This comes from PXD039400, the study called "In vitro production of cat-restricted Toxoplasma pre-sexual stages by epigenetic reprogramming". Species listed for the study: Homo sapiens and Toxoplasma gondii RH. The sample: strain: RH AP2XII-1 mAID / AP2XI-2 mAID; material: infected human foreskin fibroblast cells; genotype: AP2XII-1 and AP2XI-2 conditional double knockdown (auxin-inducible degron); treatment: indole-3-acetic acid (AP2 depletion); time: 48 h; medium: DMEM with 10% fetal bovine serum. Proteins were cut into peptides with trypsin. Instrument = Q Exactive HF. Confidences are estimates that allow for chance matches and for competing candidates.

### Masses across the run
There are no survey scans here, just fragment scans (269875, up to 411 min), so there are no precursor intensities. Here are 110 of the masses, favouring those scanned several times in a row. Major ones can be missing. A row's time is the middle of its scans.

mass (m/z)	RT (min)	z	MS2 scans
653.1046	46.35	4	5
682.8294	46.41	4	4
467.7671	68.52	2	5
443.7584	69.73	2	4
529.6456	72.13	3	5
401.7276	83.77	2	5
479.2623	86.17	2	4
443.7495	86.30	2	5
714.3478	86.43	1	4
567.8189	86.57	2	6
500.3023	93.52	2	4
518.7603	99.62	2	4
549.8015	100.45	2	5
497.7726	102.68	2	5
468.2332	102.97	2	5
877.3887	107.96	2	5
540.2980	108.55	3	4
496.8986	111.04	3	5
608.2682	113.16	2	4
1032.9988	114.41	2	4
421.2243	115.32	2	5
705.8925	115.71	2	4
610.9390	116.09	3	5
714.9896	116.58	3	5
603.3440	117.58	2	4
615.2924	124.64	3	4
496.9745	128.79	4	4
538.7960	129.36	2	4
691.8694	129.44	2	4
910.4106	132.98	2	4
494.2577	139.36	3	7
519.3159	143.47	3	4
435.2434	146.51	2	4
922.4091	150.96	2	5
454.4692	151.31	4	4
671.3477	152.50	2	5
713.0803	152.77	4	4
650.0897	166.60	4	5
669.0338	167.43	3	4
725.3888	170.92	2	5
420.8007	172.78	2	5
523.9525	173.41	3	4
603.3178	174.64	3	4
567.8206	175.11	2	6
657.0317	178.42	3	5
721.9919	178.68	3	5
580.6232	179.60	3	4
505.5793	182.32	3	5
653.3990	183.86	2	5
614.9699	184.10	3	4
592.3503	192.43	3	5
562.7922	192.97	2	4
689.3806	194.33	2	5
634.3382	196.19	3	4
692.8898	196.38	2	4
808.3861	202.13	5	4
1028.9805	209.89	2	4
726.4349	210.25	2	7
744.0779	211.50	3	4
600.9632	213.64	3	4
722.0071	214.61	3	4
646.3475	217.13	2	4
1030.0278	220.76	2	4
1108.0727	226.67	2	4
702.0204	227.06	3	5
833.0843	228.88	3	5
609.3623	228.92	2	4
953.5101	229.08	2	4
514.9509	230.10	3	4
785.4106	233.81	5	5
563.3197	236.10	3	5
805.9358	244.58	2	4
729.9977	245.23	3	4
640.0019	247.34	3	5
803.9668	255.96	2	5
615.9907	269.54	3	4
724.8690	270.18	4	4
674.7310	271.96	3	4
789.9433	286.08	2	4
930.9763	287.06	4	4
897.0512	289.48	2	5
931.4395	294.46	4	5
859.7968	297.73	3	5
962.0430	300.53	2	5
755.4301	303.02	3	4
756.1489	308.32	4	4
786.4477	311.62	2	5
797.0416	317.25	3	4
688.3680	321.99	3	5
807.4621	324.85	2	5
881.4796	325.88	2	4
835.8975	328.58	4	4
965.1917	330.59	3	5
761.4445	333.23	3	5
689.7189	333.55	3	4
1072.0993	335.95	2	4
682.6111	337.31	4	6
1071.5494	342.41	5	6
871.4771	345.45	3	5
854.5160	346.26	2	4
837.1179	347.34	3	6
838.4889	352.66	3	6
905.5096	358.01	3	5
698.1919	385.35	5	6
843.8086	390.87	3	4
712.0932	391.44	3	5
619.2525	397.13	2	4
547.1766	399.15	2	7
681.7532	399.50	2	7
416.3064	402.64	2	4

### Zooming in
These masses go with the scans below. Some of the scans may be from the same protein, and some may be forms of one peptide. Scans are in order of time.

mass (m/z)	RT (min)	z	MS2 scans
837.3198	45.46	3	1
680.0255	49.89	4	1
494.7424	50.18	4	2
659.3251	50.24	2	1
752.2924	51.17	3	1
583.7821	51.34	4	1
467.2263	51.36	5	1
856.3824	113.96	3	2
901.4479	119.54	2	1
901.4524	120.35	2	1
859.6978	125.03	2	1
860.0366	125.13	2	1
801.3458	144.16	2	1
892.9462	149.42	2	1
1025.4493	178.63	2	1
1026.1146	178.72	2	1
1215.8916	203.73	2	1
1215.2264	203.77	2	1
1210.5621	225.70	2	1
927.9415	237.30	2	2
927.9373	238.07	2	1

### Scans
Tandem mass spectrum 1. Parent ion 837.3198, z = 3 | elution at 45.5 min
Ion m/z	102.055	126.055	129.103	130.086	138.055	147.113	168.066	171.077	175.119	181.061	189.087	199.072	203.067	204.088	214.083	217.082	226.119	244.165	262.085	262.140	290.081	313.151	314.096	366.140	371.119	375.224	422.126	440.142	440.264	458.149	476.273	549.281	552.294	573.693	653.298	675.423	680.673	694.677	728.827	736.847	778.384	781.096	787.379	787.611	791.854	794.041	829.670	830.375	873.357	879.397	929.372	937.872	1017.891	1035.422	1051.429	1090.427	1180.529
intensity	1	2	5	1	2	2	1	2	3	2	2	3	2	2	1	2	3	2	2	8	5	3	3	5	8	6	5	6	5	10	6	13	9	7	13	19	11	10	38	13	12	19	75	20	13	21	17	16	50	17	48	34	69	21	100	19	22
Best candidate: ESDGSC(+57.02)EC(+57.02)EGGYKGDNC(+57.02)ETIDK
Probability correct: 0.99
From: EGF family domain-containing protein (BN1205_013540, A0A125YRE7, Toxoplasma gondii)
Assignments:
102.055: a1
129.103: y1-H2O
130.086: y1-NH3
147.113: y1
189.087: a2
199.072: b2-H2O
203.067: internal-SD
217.082: b2
262.085: internal-C(+57.02)E-CO
262.140: y2
290.081: internal-C(+57.02)E
314.096: b3-H2O
371.119: b4-H2O
375.224: y3
458.149: b5-H2O
476.273: y4
728.827: y13(2+)
873.357: y15(2+)
879.397: y7
929.372: y16-NH3(2+)
937.872: y16(2+)
1017.891: y17(2+)
1051.429: y9

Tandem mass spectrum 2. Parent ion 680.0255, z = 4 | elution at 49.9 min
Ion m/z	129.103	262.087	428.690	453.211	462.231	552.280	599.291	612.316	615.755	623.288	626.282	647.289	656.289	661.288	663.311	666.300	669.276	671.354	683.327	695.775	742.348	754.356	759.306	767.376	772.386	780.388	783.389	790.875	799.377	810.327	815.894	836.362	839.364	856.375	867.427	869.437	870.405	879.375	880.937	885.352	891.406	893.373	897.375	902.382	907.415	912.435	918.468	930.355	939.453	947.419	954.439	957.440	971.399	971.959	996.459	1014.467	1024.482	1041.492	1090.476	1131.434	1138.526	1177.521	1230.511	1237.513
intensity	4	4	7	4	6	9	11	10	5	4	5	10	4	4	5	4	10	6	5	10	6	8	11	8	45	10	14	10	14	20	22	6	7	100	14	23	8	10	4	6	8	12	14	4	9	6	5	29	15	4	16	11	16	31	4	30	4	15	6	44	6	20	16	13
Best candidate: TC(+57.02)LSGHC(+57.02)NPATGAC(+57.02)VC(+57.02)DPC(+57.02)HTGER
Probability correct: 0.99
From: EGF family domain-containing protein (BN1205_013540, A0A125YRE7, Toxoplasma gondii)
Assignments:
262.087: b2
428.690: y7(2+)
462.231: y4
599.291: y5
615.755: y10(2+)
656.289: b6
695.775: y11(2+)
759.306: y6
810.327: y14(2+)
856.375: y7
885.352: y16-H2O(2+)
930.355: b8
971.399: y8
1131.434: y9
1230.511: y10

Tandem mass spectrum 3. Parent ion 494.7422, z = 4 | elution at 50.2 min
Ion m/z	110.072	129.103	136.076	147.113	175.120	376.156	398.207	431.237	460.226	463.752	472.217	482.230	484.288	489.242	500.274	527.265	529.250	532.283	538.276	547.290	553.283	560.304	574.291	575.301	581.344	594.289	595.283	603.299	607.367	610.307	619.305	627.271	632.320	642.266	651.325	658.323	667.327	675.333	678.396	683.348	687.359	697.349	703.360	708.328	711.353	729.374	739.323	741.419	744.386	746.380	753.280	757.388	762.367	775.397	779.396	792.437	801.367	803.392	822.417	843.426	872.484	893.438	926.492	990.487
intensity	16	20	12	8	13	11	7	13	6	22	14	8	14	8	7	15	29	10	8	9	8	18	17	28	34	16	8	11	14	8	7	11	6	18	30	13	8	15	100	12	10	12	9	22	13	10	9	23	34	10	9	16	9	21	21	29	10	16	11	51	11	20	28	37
Best candidate: GQTSHVGC(+57.02)PPYNPPHVTK
Probability correct: 0.90
From: EGF family domain-containing protein (BN1205_013540, A0A125YRE7, Toxoplasma gondii)
Assignments:
110.072: immonium H
129.103: y1-H2O
136.076: immonium Y
147.113: y1
472.217: internal-PPYN
484.288: y4
489.242: y13(3+)
575.301: y10(2+)
581.344: y5
667.327: b7
678.396: y6
775.397: y7-NH3
792.437: y7

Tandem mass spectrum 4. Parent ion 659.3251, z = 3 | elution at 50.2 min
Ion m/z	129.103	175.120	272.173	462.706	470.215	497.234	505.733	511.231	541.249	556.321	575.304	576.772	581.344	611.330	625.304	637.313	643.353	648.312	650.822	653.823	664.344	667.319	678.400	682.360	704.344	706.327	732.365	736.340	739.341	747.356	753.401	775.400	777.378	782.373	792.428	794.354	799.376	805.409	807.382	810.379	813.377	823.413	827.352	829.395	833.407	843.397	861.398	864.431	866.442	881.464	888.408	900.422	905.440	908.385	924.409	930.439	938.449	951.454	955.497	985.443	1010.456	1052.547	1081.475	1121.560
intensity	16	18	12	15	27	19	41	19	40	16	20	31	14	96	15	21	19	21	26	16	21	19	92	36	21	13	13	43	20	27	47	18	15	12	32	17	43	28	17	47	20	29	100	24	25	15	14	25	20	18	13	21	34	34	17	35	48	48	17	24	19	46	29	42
The same neutral mass as scan 3, at another charge and at about the same time. The peaks in common include scan 3's b7, y5, y6, y7 and y10(2+).
Best candidate: GQTSHVGC(+57.02)PPYNPPHVTK
Probability correct: 0.90
From: EGF family domain-containing protein (BN1205_013540, A0A125YRE7, Toxoplasma gondii)
Assignments:
129.103: y1-H2O
462.706: b9(2+)
511.231: b5
575.304: y10(2+)
581.344: y5
667.319: b7
678.400: y6
775.400: y7-NH3
792.428: y7
827.352: b8
924.409: b9
951.454: y17-NH3(2+)
955.497: y8
1052.547: y9

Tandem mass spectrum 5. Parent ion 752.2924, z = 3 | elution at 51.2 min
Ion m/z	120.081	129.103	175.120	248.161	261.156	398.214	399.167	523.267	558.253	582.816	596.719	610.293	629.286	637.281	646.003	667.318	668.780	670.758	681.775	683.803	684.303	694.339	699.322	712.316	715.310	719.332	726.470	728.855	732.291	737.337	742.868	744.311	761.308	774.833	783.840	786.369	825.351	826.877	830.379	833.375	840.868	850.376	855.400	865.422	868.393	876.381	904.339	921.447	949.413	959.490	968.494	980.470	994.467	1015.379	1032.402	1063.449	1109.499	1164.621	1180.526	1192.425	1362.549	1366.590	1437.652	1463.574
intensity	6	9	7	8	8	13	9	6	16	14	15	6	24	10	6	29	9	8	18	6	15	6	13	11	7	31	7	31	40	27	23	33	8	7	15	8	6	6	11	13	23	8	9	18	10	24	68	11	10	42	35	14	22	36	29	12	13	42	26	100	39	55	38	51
Best candidate: N(+0.98)GGTC(+57.02)DSVTGLC(+57.02)QC(+57.02)DAC(+57.02)HGGK
Probability correct: 0.90
From: EGF family domain-containing protein (BN1205_013540, A0A125YRE7, Toxoplasma gondii)
Assignments:
129.103: y1-H2O
261.156: y3
398.214: y4
558.253: y5
596.719: y10(2+)
629.286: y6
681.775: y12(2+)
732.291: y13(2+)
744.311: y7
825.351: y15(2+)
904.339: y8
1015.379: y9-NH3
1032.402: y9
1063.449: b11
1192.425: y10
1362.549: y12
1463.574: y13

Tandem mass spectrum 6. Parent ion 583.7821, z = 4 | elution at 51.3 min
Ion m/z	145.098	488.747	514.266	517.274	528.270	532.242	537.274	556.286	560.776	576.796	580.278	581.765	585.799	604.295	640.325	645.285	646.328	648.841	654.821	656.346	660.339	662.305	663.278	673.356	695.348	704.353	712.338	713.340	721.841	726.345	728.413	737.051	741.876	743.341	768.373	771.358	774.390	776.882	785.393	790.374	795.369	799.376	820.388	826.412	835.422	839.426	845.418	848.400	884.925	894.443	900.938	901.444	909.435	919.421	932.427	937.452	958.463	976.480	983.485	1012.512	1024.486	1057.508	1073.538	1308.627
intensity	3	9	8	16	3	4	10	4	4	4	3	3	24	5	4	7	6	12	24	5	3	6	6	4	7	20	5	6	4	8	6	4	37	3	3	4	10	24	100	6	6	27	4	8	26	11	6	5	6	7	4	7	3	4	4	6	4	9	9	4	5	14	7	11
Best candidate: TAASSNMVYVTSHTRPDHETK
Probability correct: 0.90
From: EGF family domain-containing protein (BN1205_013540, A0A125YRE7, Toxoplasma gondii)
Assignments:
145.098: a2
514.266: y4
532.242: b6
560.776: y9(2+)
604.295: y10(2+)
654.821: y11(2+)
663.278: b7
695.348: y12-H2O(2+)
704.353: y12(2+)
726.345: y6
776.882: y13-H2O(2+)
795.369: b15-NH3(2+)
826.412: y14-H2O(2+)
835.422: y14(2+)
900.938: y15(2+)
901.444: y15(2+) 13C
983.485: y8
1024.486: b10
1308.627: y11

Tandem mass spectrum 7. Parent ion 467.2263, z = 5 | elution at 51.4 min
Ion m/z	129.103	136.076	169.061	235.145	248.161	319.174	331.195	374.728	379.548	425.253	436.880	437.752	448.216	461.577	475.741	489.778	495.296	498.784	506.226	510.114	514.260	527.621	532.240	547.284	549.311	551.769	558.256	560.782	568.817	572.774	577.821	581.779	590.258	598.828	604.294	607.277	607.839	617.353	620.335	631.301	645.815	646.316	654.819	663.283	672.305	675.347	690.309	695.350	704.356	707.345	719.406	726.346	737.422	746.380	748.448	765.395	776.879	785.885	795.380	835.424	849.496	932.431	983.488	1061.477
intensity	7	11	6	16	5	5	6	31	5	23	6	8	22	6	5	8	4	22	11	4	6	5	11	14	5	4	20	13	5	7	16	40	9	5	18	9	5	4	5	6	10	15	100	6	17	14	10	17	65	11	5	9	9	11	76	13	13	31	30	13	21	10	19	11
Same neutral mass as scan 6, at another charge and at about the same time. Shared peaks include scan 6's y4, y6, y8, y9(2+), y10(2+), y11(2+), y12(2+) and y14(2+).
Best candidate: TAASSNMVYVTSHTRPDHETK
Probability correct: 0.99
From: EGF family domain-containing protein (BN1205_013540, A0A125YRE7, Toxoplasma gondii)
Assignments:
129.103: y1-H2O
136.076: immonium Y
248.161: y2
436.880: y11(3+)
514.260: y4
532.240: b6
551.769: y9-H2O(2+)
560.782: y9(2+)
604.294: y10(2+)
645.815: y11-H2O(2+)
646.316: y11-NH3(2+)
654.819: y11(2+)
663.283: b7
695.350: y12-H2O(2+)
704.356: y12(2+)
726.346: y6
776.879: y13-H2O(2+)
785.885: y13(2+)
795.380: b15-NH3(2+)
835.424: y14(2+)
983.488: y8

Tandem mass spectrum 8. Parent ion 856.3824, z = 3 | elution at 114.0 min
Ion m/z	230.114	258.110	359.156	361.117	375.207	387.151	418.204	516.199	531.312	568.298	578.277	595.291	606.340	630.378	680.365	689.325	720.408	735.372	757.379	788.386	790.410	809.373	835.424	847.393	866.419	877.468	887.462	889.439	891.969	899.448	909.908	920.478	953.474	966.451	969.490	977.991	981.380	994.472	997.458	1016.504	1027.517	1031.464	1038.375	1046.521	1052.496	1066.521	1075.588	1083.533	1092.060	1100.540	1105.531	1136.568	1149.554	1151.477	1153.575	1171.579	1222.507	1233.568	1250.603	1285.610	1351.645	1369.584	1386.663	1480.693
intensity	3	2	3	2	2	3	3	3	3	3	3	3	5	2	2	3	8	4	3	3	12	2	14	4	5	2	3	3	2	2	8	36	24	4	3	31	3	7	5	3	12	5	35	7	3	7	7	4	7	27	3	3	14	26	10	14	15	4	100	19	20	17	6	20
Best candidate: SSTC(+57.02)AELTTDDTNAFYC(+57.02)VRPMK
Probability correct: 0.99
From: EGF family domain-containing protein (BN1205_013540, A0A125YRE7, Toxoplasma gondii)
Assignments:
258.110: b3-H2O
361.117: internal-C(+57.02)AE
375.207: y3
531.312: y4
630.378: y5
790.410: y6
909.908: y15(2+)
953.474: y7
966.451: y16(2+)
1100.540: y8
1171.579: y9
1285.610: y10
1386.663: y11

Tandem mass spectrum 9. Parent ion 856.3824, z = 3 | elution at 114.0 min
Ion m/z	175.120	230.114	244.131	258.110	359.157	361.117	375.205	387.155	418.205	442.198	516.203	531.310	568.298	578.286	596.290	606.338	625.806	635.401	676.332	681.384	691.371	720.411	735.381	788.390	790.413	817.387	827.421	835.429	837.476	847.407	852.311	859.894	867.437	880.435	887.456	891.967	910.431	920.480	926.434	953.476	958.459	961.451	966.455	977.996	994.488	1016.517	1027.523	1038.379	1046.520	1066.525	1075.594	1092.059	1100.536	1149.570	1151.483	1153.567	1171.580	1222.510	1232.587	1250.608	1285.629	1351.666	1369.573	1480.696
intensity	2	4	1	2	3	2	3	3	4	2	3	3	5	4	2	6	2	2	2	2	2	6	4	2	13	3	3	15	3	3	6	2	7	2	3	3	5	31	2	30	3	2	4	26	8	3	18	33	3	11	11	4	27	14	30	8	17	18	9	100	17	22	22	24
The same precursor as scan 8 and at about the same time. The peaks in common include that scan's y3, y4, y6, y7, y8, y9, y10 and y16(2+).
Best candidate: SSTC(+57.02)AELTTDDTNAFYC(+57.02)VRPMK
Probability correct: 0.90
From: EGF family domain-containing protein (BN1205_013540, A0A125YRE7, Toxoplasma gondii)
Assignments:
258.110: b3-H2O
375.205: y3
531.310: y4
790.413: y6
953.476: y7
966.455: y16(2+)
1100.536: y8
1171.580: y9
1285.629: y10

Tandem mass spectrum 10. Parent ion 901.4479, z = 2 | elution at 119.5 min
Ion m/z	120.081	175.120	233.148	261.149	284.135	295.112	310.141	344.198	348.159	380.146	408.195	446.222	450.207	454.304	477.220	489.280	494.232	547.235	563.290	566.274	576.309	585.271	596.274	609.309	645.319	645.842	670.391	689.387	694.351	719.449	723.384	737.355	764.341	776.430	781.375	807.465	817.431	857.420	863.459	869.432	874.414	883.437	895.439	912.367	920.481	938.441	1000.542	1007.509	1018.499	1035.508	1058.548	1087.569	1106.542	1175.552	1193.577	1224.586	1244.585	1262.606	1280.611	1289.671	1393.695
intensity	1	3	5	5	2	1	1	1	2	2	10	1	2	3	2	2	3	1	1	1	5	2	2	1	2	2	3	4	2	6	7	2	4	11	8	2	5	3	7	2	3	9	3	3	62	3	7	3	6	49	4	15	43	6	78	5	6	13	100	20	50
Best candidate: LFM(+15.99)LSSADGSSLSSQVR via the M+1 peak
Probability correct: 0.99
From: EGF family domain-containing protein (BN1205_013540, A0A125YRE7, Toxoplasma gondii)
Assignments:
120.081: immonium F
175.120: y1
295.112: internal-FM(+15.99)
344.198: b3-CH4SO
348.159: internal-M(+15.99)LS
408.195: b3
489.280: y4
576.309: y5
689.387: y6
776.430: y7
863.459: y8
920.481: y9
938.441: b9
1035.508: y10
1106.542: y11
1175.552: y12-H2O
1193.577: y12
1262.606: y13-H2O
1280.611: y13
1393.695: y14

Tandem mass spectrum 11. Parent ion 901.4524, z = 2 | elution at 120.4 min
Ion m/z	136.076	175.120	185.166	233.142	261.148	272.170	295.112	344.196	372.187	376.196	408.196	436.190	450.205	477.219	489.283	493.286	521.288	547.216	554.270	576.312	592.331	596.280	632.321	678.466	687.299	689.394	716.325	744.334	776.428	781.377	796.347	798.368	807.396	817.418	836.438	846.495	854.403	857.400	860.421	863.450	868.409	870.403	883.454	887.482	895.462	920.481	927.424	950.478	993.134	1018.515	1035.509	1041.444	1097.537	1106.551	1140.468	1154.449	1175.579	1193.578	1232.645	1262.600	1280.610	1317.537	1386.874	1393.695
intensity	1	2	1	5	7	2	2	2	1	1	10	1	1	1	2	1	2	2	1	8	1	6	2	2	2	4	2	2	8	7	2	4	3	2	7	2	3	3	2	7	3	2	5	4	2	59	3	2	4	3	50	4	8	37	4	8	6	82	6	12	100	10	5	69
Best candidate: LFM(+15.99)LSSADGSSLSSQVR via the M+1 peak
Probability correct: 0.99
From: EGF family domain-containing protein (BN1205_013540, A0A125YRE7, Toxoplasma gondii)
Assignments:
175.120: y1
295.112: internal-FM(+15.99)
344.196: b3-CH4SO
408.196: b3
489.283: y4
576.312: y5
689.394: y6
776.428: y7
920.481: y9
1035.509: y10
1106.551: y11
1175.579: y12-H2O
1193.578: y12
1262.600: y13-H2O
1280.610: y13
1393.695: y14

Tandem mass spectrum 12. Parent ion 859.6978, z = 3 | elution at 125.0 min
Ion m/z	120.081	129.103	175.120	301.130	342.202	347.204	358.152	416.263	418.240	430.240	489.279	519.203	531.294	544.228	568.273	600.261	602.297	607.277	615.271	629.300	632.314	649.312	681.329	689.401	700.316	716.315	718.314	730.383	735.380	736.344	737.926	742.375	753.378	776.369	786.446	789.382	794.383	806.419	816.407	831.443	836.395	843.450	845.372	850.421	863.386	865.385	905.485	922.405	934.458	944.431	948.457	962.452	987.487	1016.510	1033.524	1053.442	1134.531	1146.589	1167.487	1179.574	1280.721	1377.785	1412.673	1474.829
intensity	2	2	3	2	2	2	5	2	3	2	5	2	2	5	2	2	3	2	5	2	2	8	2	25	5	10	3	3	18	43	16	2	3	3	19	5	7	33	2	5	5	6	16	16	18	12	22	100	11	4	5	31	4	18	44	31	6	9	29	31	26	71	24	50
Best candidate: GYHWATFVATDC(+57.02)NMGESC(+57.02)AATAR via the M+1 peak
Probability correct: 0.98
From: EGF family domain-containing protein (BN1205_013540, A0A125YRE7, Toxoplasma gondii)
Assignments:
120.081: immonium F
175.120: y1
347.204: y3
358.152: b3
418.240: y4
489.279: y5
544.228: b4
615.271: b5
649.312: y6
716.315: b6
736.344: y7
845.372: b7-H2O
863.386: b7
865.385: y8
922.405: y9
934.458: a8
944.431: b8-H2O
962.452: b8
1053.442: y10
1134.531: b10
1167.487: y11

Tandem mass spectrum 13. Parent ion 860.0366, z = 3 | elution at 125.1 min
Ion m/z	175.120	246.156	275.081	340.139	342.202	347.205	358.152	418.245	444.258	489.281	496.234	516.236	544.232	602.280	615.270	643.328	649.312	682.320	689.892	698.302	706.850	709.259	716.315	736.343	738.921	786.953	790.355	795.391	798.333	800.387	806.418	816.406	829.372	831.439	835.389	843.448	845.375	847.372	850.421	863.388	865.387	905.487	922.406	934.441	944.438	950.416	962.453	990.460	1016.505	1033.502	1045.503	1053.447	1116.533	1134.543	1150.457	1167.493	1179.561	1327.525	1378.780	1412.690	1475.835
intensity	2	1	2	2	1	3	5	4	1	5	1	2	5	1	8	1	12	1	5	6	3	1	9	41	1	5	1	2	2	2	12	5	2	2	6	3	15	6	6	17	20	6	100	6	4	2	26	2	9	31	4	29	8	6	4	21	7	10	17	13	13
Best candidate: GYHWATFVATDC(+57.02)NMGESC(+57.02)AATAR via the M+2 peak
Probability correct: 0.99
From: EGF family domain-containing protein (BN1205_013540, A0A125YRE7, Toxoplasma gondii)
Assignments:
175.120: y1
246.156: y2
275.081: internal-C(+57.02)N
340.139: b3-H2O
347.205: y3
358.152: b3
418.245: y4
489.281: y5
496.234: internal-HWAT
516.236: a4
544.232: b4
615.270: b5
649.312: y6
698.302: b6-H2O
716.315: b6
736.343: y7
835.389: a7
845.375: b7-H2O
847.372: y8-H2O
863.388: b7
865.387: y8
922.406: y9
944.438: b8-H2O
962.453: b8
1033.502: b9
1053.447: y10
1116.533: b10-H2O
1134.543: b10
1150.457: y11-NH3
1167.493: y11
1327.525: y12

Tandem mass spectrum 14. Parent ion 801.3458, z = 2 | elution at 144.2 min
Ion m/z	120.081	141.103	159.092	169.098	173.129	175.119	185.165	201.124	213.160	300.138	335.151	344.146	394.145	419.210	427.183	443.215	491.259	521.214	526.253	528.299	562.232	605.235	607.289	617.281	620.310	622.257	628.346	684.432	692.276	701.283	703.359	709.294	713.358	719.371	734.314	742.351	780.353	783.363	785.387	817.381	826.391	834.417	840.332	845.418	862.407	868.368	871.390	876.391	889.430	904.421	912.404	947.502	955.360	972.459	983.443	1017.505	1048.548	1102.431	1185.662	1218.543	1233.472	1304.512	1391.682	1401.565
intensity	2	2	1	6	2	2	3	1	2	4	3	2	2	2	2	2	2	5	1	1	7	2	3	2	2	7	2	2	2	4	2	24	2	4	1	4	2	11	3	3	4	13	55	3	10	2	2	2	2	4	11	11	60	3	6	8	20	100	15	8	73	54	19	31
Best candidate: SLPAMFDMSTGEC(+57.02)R
Probability correct: 0.99
From: EGF family domain-containing protein (BN1205_013540, A0A125YRE7, Toxoplasma gondii)
Assignments:
120.081: immonium F
141.103: internal-PA-CO
169.098: internal-PA
173.129: a2
175.119: y1
201.124: b2
300.138: internal-PAM
335.151: y2
394.145: internal-MFD
521.214: y4
562.232: internal-PAMFD
605.235: y5-NH3
622.257: y5
692.276: y6-NH3
701.283: y12(2+)
709.294: y6
840.332: y7
955.360: y8
1102.431: y9
1233.472: y10
1304.512: y11
1401.565: y12

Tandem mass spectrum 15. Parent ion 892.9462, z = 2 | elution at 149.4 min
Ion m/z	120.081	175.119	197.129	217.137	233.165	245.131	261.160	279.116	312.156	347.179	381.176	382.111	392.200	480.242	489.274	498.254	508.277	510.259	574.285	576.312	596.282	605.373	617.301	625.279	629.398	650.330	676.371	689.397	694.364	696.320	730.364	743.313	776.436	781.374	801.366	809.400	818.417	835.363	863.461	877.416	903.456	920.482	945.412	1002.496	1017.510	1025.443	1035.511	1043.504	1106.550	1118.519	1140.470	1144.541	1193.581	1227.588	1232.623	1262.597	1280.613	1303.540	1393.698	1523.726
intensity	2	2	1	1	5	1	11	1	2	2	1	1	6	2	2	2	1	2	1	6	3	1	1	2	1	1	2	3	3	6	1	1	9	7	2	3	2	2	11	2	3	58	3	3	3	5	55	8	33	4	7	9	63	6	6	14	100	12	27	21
Best candidate: LFMLSSADGSSLSSQVR
Probability correct: 0.99
From: EGF family domain-containing protein (BN1205_013540, A0A125YRE7, Toxoplasma gondii)
Assignments:
120.081: immonium F
175.119: y1
217.137: internal-ML-CO
233.165: a2
245.131: internal-ML
261.160: b2
279.116: internal-FM
392.200: b3
576.312: y5
689.397: y6
776.436: y7
863.461: y8
903.456: y9-NH3
920.482: y9
1035.511: y10
1106.550: y11
1193.581: y12
1262.597: y13-H2O
1280.613: y13
1393.698: y14

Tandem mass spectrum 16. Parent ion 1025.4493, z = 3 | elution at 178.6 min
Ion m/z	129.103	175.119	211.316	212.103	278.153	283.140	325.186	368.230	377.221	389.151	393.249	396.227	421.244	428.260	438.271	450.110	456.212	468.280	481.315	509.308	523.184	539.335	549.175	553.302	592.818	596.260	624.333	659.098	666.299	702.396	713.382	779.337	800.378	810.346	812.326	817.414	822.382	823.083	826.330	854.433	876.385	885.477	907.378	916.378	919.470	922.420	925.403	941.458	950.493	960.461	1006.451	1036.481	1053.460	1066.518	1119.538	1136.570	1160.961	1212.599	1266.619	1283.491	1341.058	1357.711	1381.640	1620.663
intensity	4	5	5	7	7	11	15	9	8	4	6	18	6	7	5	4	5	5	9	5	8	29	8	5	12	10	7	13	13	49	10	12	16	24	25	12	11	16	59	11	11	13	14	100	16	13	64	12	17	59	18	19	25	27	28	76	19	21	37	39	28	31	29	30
Best candidate: APNLLDETLC(+57.02)DPDKDC(+57.02)YQVC(+57.02)C(+57.02)EVMK via the M+1 peak
Probability correct: 0.99
From: EGF family domain-containing protein (BN1205_013540, A0A125YRE7, Toxoplasma gondii)
Assignments:
129.103: y1-H2O
278.153: y2
283.140: b3
325.186: internal-PNL
368.230: a4
377.221: y3
389.151: internal-LC(+57.02)D
396.227: b4
438.271: internal-PNLL
450.110: internal-C(+57.02)C(+57.02)E
456.212: internal-DPDK
481.315: a5
509.308: b5
553.302: internal-PNLLD
624.333: b6
666.299: y5
810.346: y12(2+)
826.330: y6
854.433: b8
907.378: y7-H2O
916.378: y14(2+)
925.403: y7
950.493: b9-NH3
1053.460: y8
1160.961: y18(2+)

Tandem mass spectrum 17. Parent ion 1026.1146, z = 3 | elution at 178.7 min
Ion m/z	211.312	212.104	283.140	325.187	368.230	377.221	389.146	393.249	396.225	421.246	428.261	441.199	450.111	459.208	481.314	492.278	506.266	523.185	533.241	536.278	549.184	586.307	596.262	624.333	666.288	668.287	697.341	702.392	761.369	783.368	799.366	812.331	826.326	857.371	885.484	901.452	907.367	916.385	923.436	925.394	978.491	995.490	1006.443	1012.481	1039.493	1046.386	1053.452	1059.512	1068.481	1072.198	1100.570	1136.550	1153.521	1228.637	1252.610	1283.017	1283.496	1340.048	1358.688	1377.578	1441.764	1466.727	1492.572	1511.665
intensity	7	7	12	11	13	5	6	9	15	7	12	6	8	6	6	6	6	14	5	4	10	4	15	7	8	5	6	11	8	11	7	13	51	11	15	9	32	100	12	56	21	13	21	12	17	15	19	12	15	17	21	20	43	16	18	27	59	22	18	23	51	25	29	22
Best candidate: APNLLDETLC(+57.02)DPDKDC(+57.02)YQVC(+57.02)C(+57.02)EVMK via the M+3 peak
Probability correct: 0.90
From: EGF family domain-containing protein (BN1205_013540, A0A125YRE7, Toxoplasma gondii)
Assignments:
283.140: b3
325.187: internal-PNL
368.230: a4
377.221: y3
389.146: internal-LC(+57.02)D
396.225: b4
450.111: internal-C(+57.02)C(+57.02)E
459.208: internal-LDET
492.278: b5-NH3
506.266: y4
549.184: internal-VC(+57.02)C(+57.02)E
624.333: b6
666.288: y5
783.368: b14-NH3(2+)
826.326: y6
916.385: y14(2+)
925.394: y7
1053.452: y8
1283.017: y20(2+)
1340.048: b22-H2O(2+)

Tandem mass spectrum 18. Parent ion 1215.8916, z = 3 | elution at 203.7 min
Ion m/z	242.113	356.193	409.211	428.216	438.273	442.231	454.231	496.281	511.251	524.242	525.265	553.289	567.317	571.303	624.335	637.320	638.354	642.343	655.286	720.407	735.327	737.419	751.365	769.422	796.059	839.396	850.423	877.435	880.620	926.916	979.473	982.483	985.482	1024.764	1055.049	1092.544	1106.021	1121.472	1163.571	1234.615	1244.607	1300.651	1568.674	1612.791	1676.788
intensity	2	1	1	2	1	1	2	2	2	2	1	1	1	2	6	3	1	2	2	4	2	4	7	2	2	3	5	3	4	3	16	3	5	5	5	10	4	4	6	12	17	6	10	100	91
Best candidate: STAAGGGGAM(+15.99)DFGVGEDGKPATAAEEEAIEVNLDDFK via the M+3 peak
Probability correct: 0.60
From: EGF family domain-containing protein (BN1205_013540, A0A125YRE7, Toxoplasma gondii), if the peptide is right
Assignments:
242.113: b3-H2O
409.211: y3
524.242: y4
637.320: y5
751.365: y6
850.423: y7
979.473: y8
1092.544: y9

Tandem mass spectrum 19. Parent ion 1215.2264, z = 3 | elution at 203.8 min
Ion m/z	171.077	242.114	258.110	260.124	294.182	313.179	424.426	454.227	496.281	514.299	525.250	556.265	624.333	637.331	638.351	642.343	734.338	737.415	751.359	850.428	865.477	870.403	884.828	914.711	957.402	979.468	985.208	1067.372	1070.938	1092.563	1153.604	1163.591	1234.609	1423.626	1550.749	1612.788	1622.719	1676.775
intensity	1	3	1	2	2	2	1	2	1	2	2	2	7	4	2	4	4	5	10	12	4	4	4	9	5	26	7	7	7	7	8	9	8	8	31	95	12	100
Best candidate: STAAGGGGAM(+15.99)DFGVGEDGKPATAAEEEAIEVNLDDFK via the M+1 peak
Probability correct: 0.90
From: EGF family domain-containing protein (BN1205_013540, A0A125YRE7, Toxoplasma gondii)
Assignments:
171.077: b2-H2O
242.114: b3-H2O
260.124: b3
294.182: y2
637.331: y5
734.338: y6-NH3
751.359: y6
850.428: y7
979.468: y8
1092.563: y9
1163.591: y10
1550.749: y13

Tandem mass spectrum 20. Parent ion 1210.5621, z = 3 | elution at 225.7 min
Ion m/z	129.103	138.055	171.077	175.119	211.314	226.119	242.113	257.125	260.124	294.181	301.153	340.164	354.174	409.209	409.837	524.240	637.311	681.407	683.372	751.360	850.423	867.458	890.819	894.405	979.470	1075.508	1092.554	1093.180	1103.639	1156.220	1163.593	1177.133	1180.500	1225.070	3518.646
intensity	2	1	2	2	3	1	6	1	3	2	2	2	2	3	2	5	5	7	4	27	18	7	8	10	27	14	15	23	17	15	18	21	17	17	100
Best candidate: STAAGGGGAMDFGVGEDGKPATAAEEEAIEVNLDDFK via the M+3 peak
Probability correct: 0.90
From: EGF family domain-containing protein (BN1205_013540, A0A125YRE7, Toxoplasma gondii)
Assignments:
129.103: y1-H2O
171.077: b2-H2O
242.113: b3-H2O
257.125: internal-AAGG
260.124: b3
294.181: y2
409.209: y3
524.240: y4
751.360: y6
850.423: y7
979.470: y8
1092.554: y9
1163.593: y10

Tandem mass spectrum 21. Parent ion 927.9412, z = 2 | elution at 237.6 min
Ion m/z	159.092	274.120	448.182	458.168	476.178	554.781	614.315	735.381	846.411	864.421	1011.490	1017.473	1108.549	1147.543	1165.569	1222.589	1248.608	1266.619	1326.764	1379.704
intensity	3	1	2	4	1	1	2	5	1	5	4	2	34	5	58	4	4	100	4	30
Best candidate: DSSWITGPFEC(+57.02)SILSR
Probability correct: 0.90
From: EGF family domain-containing protein (BN1205_013540, A0A125YRE7, Toxoplasma gondii)
Assignments:
159.092: immonium W
274.120: internal-SW
448.182: a4
458.168: b4-H2O
476.178: b4
554.781: y9(2+)
735.381: y6
846.411: y7-H2O
864.421: y7
1011.490: y8
1108.549: y9
1147.543: y10-H2O
1165.569: y10
1248.608: y11-H2O
1266.619: y11
1379.704: y12

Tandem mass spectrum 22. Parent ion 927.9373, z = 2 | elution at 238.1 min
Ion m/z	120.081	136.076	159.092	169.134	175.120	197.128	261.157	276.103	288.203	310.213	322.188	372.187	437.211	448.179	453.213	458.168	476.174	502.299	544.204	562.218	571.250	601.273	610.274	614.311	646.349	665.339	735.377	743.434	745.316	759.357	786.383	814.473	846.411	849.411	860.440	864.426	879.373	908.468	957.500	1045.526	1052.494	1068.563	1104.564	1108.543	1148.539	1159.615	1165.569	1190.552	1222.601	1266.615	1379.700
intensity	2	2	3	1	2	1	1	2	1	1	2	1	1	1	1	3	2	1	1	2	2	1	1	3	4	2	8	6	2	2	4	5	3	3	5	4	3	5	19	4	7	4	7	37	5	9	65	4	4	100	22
Same precursor as scan 21. The peaks in common include scan 21's b4, y6, y7, y9, y10, y11 and y12.
Best candidate: DSSWITGPFEC(+57.02)SILSR
Probability correct: 0.90
From: EGF family domain-containing protein (BN1205_013540, A0A125YRE7, Toxoplasma gondii)
Assignments:
120.081: immonium F
159.092: immonium W
175.120: y1
458.168: b4-H2O
476.174: b4
571.250: b5-H2O
735.377: y6
846.411: y7-H2O
864.426: y7
1108.543: y9
1148.539: y10-NH3
1165.569: y10
1266.615: y11
1379.700: y12

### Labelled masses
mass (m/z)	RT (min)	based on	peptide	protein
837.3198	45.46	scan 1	ESDGSC(+57.02)EC(+57.02)EGGYKGDNC(+57.02)ETIDK	EGF family domain-containing protein (A0A125YRE7)
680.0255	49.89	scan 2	TC(+57.02)LSGHC(+57.02)NPATGAC(+57.02)VC(+57.02)DPC(+57.02)HTGER	EGF family domain-containing protein (A0A125YRE7)
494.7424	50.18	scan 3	GQTSHVGC(+57.02)PPYNPPHVTK	EGF family domain-containing protein (A0A125YRE7)
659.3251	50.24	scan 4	GQTSHVGC(+57.02)PPYNPPHVTK	EGF family domain-containing protein (A0A125YRE7)
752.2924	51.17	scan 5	N(+0.98)GGTC(+57.02)DSVTGLC(+57.02)QC(+57.02)DAC(+57.02)HGGK	EGF family domain-containing protein (A0A125YRE7)
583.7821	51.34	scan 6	TAASSNMVYVTSHTRPDHETK	EGF family domain-containing protein (A0A125YRE7)
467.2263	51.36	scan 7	TAASSNMVYVTSHTRPDHETK	EGF family domain-containing protein (A0A125YRE7)
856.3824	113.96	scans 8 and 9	SSTC(+57.02)AELTTDDTNAFYC(+57.02)VRPMK	EGF family domain-containing protein (A0A125YRE7)
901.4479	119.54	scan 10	LFM(+15.99)LSSADGSSLSSQVR via the M+1 peak	EGF family domain-containing protein (A0A125YRE7)
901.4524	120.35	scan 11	LFM(+15.99)LSSADGSSLSSQVR via the M+1 peak	EGF family domain-containing protein (A0A125YRE7)
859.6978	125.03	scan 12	GYHWATFVATDC(+57.02)NMGESC(+57.02)AATAR via the M+1 peak	EGF family domain-containing protein (A0A125YRE7)
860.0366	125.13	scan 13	GYHWATFVATDC(+57.02)NMGESC(+57.02)AATAR via the M+2 peak	EGF family domain-containing protein (A0A125YRE7)
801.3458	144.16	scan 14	SLPAMFDMSTGEC(+57.02)R	EGF family domain-containing protein (A0A125YRE7)
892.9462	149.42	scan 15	LFMLSSADGSSLSSQVR	EGF family domain-containing protein (A0A125YRE7)
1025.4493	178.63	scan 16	APNLLDETLC(+57.02)DPDKDC(+57.02)YQVC(+57.02)C(+57.02)EVMK via the M+1 peak	EGF family domain-containing protein (A0A125YRE7)
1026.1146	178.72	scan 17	APNLLDETLC(+57.02)DPDKDC(+57.02)YQVC(+57.02)C(+57.02)EVMK via the M+3 peak	EGF family domain-containing protein (A0A125YRE7)
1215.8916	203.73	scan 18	STAAGGGGAM(+15.99)DFGVGEDGKPATAAEEEAIEVNLDDFK via the M+3 peak (uncertain)	EGF family domain-containing protein (A0A125YRE7), if the peptide is right
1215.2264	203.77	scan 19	STAAGGGGAM(+15.99)DFGVGEDGKPATAAEEEAIEVNLDDFK via the M+1 peak	EGF family domain-containing protein (A0A125YRE7)
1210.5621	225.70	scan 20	STAAGGGGAMDFGVGEDGKPATAAEEEAIEVNLDDFK via the M+3 peak	EGF family domain-containing protein (A0A125YRE7)
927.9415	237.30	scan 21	DSSWITGPFEC(+57.02)SILSR	EGF family domain-containing protein (A0A125YRE7)
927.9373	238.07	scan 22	DSSWITGPFEC(+57.02)SILSR	EGF family domain-containing protein (A0A125YRE7)

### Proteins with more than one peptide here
- Scans 1, 2, 3, 4, 5, 6, 7, 8, 9, 10, 11, 12, 13, 14, 15, 16, 17, 19, 20, 21 and 22: 12 peptides of EGF family domain-containing protein (BN1205_013540, A0A125YRE7, Toxoplasma gondii). These scans cover residues 276-293, 297-312, 329-342, 353-395, 437-476, 571-592, 749-769, 820-843, 1001-1025 and 1092-1128 of its 1148 residues. Scan 18 may belong here too.